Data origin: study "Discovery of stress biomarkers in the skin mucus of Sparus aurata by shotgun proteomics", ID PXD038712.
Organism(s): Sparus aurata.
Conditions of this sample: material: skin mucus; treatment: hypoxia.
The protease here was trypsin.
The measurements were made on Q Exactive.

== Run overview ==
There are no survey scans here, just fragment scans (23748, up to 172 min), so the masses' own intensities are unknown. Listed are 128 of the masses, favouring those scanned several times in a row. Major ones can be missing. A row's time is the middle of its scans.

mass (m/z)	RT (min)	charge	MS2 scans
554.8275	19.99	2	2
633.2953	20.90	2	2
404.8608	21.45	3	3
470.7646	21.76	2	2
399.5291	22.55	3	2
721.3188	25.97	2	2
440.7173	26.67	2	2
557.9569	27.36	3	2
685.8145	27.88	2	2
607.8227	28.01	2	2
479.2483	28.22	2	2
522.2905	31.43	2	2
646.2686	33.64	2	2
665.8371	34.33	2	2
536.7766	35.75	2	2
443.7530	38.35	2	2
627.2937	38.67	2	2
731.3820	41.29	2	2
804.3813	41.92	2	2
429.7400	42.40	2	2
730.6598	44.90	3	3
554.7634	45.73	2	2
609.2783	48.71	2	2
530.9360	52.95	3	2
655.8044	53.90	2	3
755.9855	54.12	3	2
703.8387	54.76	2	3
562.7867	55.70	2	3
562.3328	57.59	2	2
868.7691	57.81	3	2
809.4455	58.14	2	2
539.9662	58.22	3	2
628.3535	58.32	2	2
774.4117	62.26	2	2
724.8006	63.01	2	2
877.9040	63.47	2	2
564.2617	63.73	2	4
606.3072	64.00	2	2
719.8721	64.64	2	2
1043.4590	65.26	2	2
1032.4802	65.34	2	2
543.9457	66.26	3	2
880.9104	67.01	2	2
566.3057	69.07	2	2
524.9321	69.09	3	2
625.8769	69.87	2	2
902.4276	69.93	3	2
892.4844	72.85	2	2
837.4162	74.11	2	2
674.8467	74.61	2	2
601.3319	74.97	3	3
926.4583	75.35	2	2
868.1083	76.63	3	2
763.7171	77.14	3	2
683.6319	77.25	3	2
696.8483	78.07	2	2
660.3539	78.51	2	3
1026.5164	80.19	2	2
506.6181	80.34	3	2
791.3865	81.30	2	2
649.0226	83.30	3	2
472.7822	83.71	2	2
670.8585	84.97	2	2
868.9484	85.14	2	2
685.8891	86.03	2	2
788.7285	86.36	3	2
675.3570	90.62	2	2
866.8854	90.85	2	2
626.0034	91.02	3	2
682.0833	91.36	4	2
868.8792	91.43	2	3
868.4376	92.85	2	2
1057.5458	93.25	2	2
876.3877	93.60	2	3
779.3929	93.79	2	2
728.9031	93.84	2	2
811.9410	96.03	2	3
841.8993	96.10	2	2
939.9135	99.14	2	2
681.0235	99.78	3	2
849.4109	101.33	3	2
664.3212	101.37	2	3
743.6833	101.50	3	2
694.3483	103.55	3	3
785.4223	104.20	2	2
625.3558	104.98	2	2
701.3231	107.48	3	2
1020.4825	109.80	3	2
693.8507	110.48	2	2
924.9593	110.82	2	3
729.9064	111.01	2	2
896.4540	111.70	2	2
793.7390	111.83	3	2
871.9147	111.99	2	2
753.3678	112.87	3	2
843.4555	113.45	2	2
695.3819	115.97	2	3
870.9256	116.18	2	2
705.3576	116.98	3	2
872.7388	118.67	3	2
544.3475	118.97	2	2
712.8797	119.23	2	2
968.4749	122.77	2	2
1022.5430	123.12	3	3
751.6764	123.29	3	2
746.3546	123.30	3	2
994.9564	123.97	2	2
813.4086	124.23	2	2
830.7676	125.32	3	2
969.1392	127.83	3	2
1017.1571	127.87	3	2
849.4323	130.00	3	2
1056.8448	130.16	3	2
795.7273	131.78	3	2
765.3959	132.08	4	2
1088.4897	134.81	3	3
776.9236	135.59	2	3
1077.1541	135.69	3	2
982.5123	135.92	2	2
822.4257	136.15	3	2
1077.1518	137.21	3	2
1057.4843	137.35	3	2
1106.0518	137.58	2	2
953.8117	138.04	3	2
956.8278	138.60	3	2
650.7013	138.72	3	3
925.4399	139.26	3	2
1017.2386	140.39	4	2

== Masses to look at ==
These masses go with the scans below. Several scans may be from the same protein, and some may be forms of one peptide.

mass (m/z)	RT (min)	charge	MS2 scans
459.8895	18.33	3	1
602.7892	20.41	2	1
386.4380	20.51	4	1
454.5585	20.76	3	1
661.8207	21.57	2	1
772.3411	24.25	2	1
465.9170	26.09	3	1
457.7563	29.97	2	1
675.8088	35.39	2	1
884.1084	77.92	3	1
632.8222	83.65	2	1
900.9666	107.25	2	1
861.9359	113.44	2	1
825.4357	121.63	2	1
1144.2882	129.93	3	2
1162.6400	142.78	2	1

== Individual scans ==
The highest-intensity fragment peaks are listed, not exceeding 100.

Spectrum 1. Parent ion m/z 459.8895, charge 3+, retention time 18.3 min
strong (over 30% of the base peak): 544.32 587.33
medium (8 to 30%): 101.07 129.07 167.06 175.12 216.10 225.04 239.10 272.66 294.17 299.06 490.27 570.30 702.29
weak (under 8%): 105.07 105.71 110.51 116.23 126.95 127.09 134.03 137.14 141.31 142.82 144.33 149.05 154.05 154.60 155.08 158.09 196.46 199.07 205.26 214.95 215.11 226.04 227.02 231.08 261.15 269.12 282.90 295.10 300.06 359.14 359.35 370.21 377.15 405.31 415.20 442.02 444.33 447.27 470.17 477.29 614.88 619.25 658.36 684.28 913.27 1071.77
Possible identities:
#1 GASQAGM[Oxidation]TAPGTR[Deamidated]R: 90%
Marked peaks:
ion	m/z
a(2)	101.07
int. PG-CO	127.09
b(2)	129.07
int. PG	155.08
y(1)-NH3	158.09
y(1)	175.12
b(3)	216.10
y(5)(2+)	294.17
int. AGM[Oxidation]T	377.15
b(5)	415.20
y(4)	490.27
y(5)-NH3	570.30
y(5)	587.33
b(7)	619.25
y(6)	658.36
b(8)-H2O	702.29

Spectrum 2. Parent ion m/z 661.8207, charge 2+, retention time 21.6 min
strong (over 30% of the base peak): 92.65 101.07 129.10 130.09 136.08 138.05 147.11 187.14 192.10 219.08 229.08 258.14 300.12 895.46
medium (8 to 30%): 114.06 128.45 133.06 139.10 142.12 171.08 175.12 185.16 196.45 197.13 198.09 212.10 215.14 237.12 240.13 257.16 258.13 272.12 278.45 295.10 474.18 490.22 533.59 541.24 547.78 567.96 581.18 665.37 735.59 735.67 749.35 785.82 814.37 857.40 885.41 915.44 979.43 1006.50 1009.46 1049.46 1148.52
Possible identities:
#1 [Acetyl]-ADAQTERAYQK: 99%
Marked peaks:
ion	m/z
Imm-Q	101.07
b(1)	114.06
y(1)-H2O	129.10
y(1)-NH3	130.09
Imm-Y	136.08
y(1)	147.11
b(2)	229.08
y(2)-H2O	257.16
y(2)-NH3	258.14
a(3)	272.12
b(3)	300.12
y(9)(2+)	547.78
y(5)	665.37
b(7)	814.37
b(8)	885.41
y(7)	895.46
y(8)-NH3	1006.50

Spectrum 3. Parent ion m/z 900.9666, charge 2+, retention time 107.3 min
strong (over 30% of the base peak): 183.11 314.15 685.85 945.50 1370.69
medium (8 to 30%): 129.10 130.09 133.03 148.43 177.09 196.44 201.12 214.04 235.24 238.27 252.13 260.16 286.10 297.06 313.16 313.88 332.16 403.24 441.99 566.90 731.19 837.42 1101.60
Possible identities:
#1 VTMVPGDGVGPELMTAVK: 90%
Marked peaks:
ion	m/z
y(1)-H2O	129.10
y(1)-NH3	130.09
b(2)-H2O	183.11
b(2)	201.12
b(3)-H2O	314.15
b(3)	332.16
y(14)(2+)	685.85
y(9)	945.50
y(11)	1101.60
y(14)	1370.69

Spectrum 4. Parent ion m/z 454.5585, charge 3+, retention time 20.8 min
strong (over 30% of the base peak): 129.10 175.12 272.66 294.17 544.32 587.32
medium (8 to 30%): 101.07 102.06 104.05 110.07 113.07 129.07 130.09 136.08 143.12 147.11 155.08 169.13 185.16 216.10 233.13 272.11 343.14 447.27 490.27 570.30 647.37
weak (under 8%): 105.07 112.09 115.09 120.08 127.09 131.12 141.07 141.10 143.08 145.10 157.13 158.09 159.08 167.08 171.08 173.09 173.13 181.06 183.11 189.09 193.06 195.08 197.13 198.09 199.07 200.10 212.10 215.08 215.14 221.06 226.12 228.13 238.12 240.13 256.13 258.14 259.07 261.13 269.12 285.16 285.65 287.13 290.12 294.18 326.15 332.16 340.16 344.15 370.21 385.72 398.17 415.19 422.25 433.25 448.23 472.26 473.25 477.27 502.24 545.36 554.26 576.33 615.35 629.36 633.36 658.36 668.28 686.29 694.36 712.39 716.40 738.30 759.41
Relative to scan 1, this peptide measures about 15.99 Da lighter. The peaks in common include scan 1's b(2), b(3), b(5), y(1), y(4), y(5), y(5)(2+) and y(6).
Possible identities:
#1 GASQAGMTAPGTR[Deamidated]R: 85%
Marked peaks:
ion	m/z
a(2)	101.07
Imm-M	104.05
Imm-R-NH3	112.09
int. PG-CO	127.09
b(2)	129.07
int. AS-H2O	141.07
int. TA-CO	145.10
int. PG	155.08
y(1)-NH3	158.09
int. AS	159.08
int. TA	173.09
y(1)	175.12
b(3)-H2O	198.09
int. QA	200.10
b(3)	216.10
int. APG	226.12
int. PGT-H2O	238.12
int. PGT	256.13
int. ASQ-H2O	269.12
int. GMT-H2O	272.11
y(5)-H2O(2+)	285.16
y(5)-NH3(2+)	285.65
int. ASQ	287.13
int. GMT	290.12
y(5)(2+)	294.17
b(4)-H2O	326.15
b(4)	344.15
b(5)-NH3	398.17
b(5)	415.19
y(3)	433.25
y(4)-H2O	472.26
y(4)-NH3	473.25
y(4)	490.27
y(5)-NH3	570.30
y(5)	587.32
y(6)	658.36
b(8)-H2O	686.29
y(7)	759.41

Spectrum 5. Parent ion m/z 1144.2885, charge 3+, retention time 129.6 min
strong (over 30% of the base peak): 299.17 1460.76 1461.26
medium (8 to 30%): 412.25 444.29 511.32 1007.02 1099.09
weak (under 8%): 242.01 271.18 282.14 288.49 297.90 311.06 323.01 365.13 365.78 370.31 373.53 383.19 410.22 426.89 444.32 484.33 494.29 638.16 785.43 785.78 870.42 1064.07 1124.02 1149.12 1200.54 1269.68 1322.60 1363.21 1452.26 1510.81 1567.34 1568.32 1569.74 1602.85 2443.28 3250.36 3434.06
Possible identities:
#1 NLALVPVADNQVALPSSSGVGAMVRPVTGADVGIR: 60%
Marked peaks:
ion	m/z
a(3)	271.18
b(3)-NH3	282.14
b(3)	299.17
int. PVAD	383.19
b(4)	412.25
y(4)	444.29
b(5)-NH3	494.29
b(5)	511.32
y(21)(2+)	1007.02
y(23)(2+)	1099.09
y(26)(2+)	1269.68
y(30)-NH3(2+)	1452.26
y(30)(2+)	1460.76
y(30)(2+)+i	1461.26

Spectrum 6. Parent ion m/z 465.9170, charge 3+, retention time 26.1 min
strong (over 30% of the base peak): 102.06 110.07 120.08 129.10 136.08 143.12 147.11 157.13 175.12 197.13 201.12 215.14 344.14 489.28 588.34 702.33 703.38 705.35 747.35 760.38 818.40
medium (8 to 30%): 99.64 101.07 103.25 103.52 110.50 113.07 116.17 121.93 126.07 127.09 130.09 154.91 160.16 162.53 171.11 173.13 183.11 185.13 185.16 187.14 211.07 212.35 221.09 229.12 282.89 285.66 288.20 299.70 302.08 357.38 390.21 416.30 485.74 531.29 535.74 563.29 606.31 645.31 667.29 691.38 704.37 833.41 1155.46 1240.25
Possible identities:
#1 ALLQHQSSENLR: 99%
Marked peaks:
ion	m/z
Imm-Q	101.07
Imm-E	102.06
Imm-H	110.07
a(2)	157.13
y(1)	175.12
b(2)	185.13
y(2)	288.20
y(8)(2+)	485.74
y(4)	531.29
y(10)(2+)	606.31
b(6)	691.38
y(6)	705.35
y(7)	833.41

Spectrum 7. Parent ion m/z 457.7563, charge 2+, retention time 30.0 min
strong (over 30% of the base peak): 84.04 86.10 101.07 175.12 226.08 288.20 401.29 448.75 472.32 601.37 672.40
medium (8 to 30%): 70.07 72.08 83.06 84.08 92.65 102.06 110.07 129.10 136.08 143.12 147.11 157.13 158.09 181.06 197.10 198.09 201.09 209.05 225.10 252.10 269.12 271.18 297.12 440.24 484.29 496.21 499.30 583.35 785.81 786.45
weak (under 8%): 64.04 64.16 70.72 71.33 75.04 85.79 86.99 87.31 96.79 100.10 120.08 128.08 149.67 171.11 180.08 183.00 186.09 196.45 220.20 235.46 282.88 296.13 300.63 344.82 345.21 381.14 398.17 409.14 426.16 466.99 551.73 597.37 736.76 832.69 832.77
Possible identities:
#1 QNAEAILR: 99%
Marked peaks:
ion	m/z
Imm-E-H2O	84.04
Imm-L/I	86.10
a(1)	101.07
Imm-E	102.06
y(1)-NH3	158.09
y(1)	175.12
int. NA	186.09
int. AE	201.09
b(2)-H2O	225.10
b(2)-NH3	226.08
y(2)-NH3	271.18
y(2)	288.20
b(3)-H2O	296.13
b(3)-NH3	297.12
y(3)	401.29
b(4)-NH3	426.16
p-H2O(2+)	448.75
y(4)	472.32
b(5)-H2O	496.21
y(5)-H2O	583.35
y(5)	601.37
y(6)	672.40
y(7)	786.45

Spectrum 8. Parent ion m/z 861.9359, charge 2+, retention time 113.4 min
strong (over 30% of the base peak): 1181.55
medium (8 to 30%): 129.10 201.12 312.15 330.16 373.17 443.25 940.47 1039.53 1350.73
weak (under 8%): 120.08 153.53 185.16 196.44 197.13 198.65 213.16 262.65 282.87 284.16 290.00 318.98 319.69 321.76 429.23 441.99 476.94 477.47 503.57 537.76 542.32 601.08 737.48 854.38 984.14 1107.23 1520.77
Possible identities:
#1 LSELVPVMSSTMC[Carbamidomethyl]LR: 90%
Marked peaks:
ion	m/z
int. LV-CO	185.16
int. VP	197.13
b(2)	201.12
int. LV	213.16
b(3)-H2O	312.15
b(3)	330.16
int. SELV	429.23
b(4)	443.25
b(5)	542.32
y(7)	854.38
y(10)	1181.55

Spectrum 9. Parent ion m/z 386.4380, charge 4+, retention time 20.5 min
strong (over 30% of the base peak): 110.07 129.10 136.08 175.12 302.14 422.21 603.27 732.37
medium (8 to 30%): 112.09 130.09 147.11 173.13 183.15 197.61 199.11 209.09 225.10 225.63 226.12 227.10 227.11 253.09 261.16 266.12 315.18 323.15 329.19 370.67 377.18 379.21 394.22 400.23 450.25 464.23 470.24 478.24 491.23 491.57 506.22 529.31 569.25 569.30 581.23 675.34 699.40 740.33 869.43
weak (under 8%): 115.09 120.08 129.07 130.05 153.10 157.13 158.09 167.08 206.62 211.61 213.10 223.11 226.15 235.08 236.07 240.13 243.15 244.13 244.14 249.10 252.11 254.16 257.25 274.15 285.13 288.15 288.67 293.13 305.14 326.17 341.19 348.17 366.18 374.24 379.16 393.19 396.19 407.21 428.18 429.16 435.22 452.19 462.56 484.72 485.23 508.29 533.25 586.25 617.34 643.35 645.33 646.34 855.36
Possible identities:
#1 ASRYPIDHPESDR: 99%
Marked peaks:
ion	m/z
Imm-H	110.07
Imm-R-NH3	112.09
Imm-Y	136.08
b(3)(2+)	158.09
y(1)	175.12
b(5)(2+)	288.15
y(5)-H2O(2+)	293.13
y(5)(2+)	302.14
b(3)	315.18
int. PID	326.17
int. IDH	366.18
y(6)(2+)	370.67
y(3)	377.18
int. SRY	407.21
y(7)(2+)	428.18
int. PESD	429.16
a(4)	450.25
b(4)	478.24
y(8)(2+)	484.72
y(8)(2+)+i	485.23
y(12)(3+)	491.23
y(12)(3+)+i	491.57
y(4)	506.22
y(9)(2+)	533.25
y(5)-NH3	586.25
y(5)	603.27
y(6)	740.33
y(7)	855.36

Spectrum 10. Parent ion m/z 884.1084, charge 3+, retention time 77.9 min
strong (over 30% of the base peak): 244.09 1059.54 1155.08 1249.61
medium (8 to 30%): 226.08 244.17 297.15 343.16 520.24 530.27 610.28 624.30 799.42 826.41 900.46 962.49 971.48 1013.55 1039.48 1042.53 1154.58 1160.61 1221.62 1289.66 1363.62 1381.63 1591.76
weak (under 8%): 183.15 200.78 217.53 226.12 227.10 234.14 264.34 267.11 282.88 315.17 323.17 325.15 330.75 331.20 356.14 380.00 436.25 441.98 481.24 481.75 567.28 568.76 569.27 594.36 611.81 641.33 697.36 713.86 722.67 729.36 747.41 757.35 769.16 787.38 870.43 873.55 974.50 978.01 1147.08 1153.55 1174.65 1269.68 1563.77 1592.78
Possible identities:
#1 ENVPEESRPATGNPLPPQIFNESK: 90%
Marked peaks:
ion	m/z
b(2)-H2O	226.08
int. PQ	226.12
int. PE	227.10
y(2)	234.14
b(2)	244.09
a(3)	315.17
int. PPQ	323.17
b(3)-H2O	325.15
b(3)	343.16
int. PEE	356.14
int. LPPQ	436.25
y(8)(2+)	481.75
y(9)(2+)	530.27
y(5)	624.30
int. PPQIFN	697.36
int. PQIFNE	729.36
b(15)-H2O(2+)	787.38
y(8)	962.49
y(9)	1059.54
y(21)(2+)	1154.58
y(21)(2+)+i	1155.08
y(11)	1269.68
b(13)-H2O	1363.62
b(13)	1381.63
a(15)	1563.77
b(15)	1591.76

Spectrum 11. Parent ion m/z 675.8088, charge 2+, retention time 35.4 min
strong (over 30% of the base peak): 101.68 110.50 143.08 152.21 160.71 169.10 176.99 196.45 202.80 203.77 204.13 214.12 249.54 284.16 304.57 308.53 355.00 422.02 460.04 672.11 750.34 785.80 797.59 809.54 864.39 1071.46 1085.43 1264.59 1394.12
Possible identities:
#1 AAALC[Carbamidomethyl]NAC[Carbamidomethyl]DLSGK: 90%
Marked peaks:
ion	m/z
b(2)	143.08
y(2)	204.13
b(3)	214.12
y(7)	750.34
y(8)	864.39

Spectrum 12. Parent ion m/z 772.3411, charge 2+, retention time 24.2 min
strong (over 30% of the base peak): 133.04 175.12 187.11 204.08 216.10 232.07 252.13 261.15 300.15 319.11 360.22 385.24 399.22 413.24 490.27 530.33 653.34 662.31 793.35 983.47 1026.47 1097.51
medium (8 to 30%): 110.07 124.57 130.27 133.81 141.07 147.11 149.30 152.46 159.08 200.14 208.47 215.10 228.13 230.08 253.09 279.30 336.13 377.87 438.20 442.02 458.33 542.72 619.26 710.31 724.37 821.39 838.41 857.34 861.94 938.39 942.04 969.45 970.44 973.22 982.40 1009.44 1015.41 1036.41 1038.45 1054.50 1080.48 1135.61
Possible identities:
#1 C[Carbamidomethyl]ASQAGMNAYGTR[Deamidated]R: 85%
#2 C[Carbamidomethyl]ASQAGMNAYGTRR[Deamidated]: 5%
The peaks do not settle the modification site.
Marked peaks (first sequence):
ion	m/z
a(1)	133.04
y(1)	175.12
a(2)	204.08
b(2)	232.07
b(3)	319.11
y(4)	490.27
y(5)	653.34
y(6)	724.37
y(7)-NH3	821.39
y(7)	838.41
y(8)	969.45
y(9)-NH3	1009.44
y(9)	1026.47
y(10)-NH3	1080.48
y(10)	1097.51

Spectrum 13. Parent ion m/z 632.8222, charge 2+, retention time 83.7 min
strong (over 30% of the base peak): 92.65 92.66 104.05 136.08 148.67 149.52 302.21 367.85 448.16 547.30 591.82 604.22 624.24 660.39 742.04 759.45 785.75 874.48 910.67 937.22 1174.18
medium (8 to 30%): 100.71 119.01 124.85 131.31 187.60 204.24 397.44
Possible identities:
#1 MGTTDVLIAGMR: 90%
Marked peaks:
ion	m/z
Imm-M	104.05
y(5)	547.30
y(6)	660.39
y(7)	759.45
y(8)	874.48

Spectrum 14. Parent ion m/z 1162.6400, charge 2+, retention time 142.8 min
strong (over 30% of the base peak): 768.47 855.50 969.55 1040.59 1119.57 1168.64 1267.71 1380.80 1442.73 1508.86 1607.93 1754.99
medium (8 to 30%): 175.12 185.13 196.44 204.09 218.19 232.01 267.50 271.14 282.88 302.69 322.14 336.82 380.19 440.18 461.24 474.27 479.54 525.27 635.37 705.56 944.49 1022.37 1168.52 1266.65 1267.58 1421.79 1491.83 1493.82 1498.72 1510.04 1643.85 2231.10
Possible identities:
#1 AIDNGVFVQLVQANSPAALAGLR: 99%
Marked peaks:
ion	m/z
y(1)	175.12
b(2)	185.13
int. NGV	271.14
y(8)	768.47
y(9)	855.50
b(9)	944.49
y(10)	969.55
y(11)	1040.59
y(12)	1168.64
y(13)	1267.71
y(14)	1380.80
y(15)-NH3	1491.83
y(15)	1508.86
y(16)	1607.93
y(17)	1754.99

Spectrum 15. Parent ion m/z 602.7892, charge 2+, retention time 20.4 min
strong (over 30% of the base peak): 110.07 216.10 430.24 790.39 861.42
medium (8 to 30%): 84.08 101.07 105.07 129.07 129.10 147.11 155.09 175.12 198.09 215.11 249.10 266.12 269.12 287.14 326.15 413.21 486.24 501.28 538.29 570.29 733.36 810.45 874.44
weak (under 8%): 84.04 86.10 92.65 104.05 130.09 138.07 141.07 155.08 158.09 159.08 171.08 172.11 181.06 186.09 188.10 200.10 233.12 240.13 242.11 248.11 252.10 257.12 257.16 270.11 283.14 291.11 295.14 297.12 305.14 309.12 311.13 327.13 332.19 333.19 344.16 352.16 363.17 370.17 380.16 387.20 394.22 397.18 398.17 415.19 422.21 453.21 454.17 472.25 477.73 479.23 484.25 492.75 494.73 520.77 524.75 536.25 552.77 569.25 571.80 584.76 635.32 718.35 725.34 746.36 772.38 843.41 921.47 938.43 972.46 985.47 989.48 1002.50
Against scan 4, the neutral mass is about 157.09 Da lighter. Recurring here: scan 4's b(2), b(3), b(4), b(5) and y(1). Moved by the same mass: scan 4's y(4) to 333.19 (y(3) here), y(5) to 430.24 (y(4) here), y(6) to 501.28 (y(5) here).
Possible identities:
#1 GASQAGMTAPGTR: 99%
Marked peaks:
ion	m/z
Imm-Q-NH3	84.04
a(2)	101.07
Imm-M	104.05
b(2)	129.07
int. AS-H2O	141.07
int. PG	155.08
y(1)-NH3	158.09
int. AS	159.08
int. QA-CO	172.11
y(1)	175.12
a(3)	188.10
b(3)-H2O	198.09
int. QA	200.10
b(3)	216.10
int. QAG	257.12
int. ASQ-H2O	269.12
int. ASQ	287.14
b(4)-H2O	326.15
b(4)-NH3	327.13
y(3)	333.19
b(4)	344.16
a(5)	387.20
b(5)-H2O	397.18
b(5)-NH3	398.17
y(4)-NH3	413.21
b(5)	415.19
y(9)-H2O(2+)	422.21
y(4)	430.24
y(5)-NH3	484.25
y(10)-H2O(2+)	486.24
y(5)	501.28
y(7)	733.36
y(8)-H2O	772.38
y(8)	790.39
y(9)-H2O	843.41
y(9)	861.42
y(10)-NH3	972.46
y(10)	989.48

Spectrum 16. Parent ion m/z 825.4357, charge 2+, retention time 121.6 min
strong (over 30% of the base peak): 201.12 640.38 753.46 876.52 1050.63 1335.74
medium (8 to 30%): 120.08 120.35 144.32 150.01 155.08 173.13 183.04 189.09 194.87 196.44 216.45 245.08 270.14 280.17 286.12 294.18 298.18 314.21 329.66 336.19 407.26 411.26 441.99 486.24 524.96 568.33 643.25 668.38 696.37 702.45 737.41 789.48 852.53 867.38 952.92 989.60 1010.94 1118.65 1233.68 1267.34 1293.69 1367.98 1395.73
Possible identities:
#1 TSVEDELSSPVVLFK: 99%
Marked peaks:
ion	m/z
Imm-F	120.08
b(2)	189.09
b(3)-H2O	270.14
y(2)	294.18
y(3)	407.26
b(6)-H2O	643.25
y(6)	702.45
y(7)	789.48
y(8)	876.52
y(9)	989.60
y(10)	1118.65
y(11)	1233.68
Likely also present: TVIPGMPTVIPPGLTR/2 at m/z 824.98, with b(2) 201.12, b(3) 314.21, b(4) 411.26, y(6) 640.38, b(7) 696.37, y(7) 753.46, y(8) 852.53, y(10) 1050.63, y(13) 1335.74

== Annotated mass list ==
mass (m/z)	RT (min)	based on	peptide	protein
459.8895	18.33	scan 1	GASQAGM[Oxidation]TAPGTR[Deamidated]R	cnn2
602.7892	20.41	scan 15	GASQAGMTAPGTR	cnn2
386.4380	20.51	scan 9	ASRYPIDHPESDR	Grass carp reovirus (GCRV)-induced gene 2i (A0A671XFE0)
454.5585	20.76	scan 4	GASQAGMTAPGTR[Deamidated]R	cnn2
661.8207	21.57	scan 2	[Acetyl]-ADAQTERAYQK	RPS11
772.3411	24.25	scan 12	C[Carbamidomethyl]ASQAGMNAYGTR[Deamidated]R (site uncertain)	cnn2
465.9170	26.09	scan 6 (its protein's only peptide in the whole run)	ALLQHQSSENLR	ROCK2 (rests on one peptide)
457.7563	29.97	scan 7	QNAEAILR	Grass carp reovirus (GCRV)-induced gene 2i (A0A671XFE0)
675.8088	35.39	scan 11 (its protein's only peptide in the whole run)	AAALC[Carbamidomethyl]NAC[Carbamidomethyl]DLSGK	TRAPPC11 (rests on one peptide)
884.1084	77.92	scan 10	ENVPEESRPATGNPLPPQIFNESK	SH3BGRL
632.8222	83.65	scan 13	MGTTDVLIAGMR	uba7
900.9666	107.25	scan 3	VTMVPGDGVGPELMTAVK	IDH3B
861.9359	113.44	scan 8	LSELVPVMSSTMC[Carbamidomethyl]LR	PDXDC1
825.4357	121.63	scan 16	TSVEDELSSPVVLFK	PDXDC1
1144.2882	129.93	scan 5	NLALVPVADNQVALPSSSGVGAMVRPVTGADVGIR (uncertain)	sdcbp2, if the peptide is right
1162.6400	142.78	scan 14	AIDNGVFVQLVQANSPAALAGLR	sdcbp2

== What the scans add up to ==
- Scans 1, 4, 12 and 15: 3 peptides of Calponin (cnn2, A0A671UK19). These scans cover residues 172-185 and 212-225 of its 316 residues.
- Scans 7 and 9: 2 peptides of Grass carp reovirus (GCRV)-induced gene 2i (A0A671XFE0). These scans cover residues 156-163 and 187-199 of its 275 residues.
- Scans 8 and 16: 2 peptides of Pyridoxal-dependent decarboxylase domain-containing protein 1 (PDXDC1, A0A671V460). These scans cover residues 375-389 and 471-485 of its 785 residues.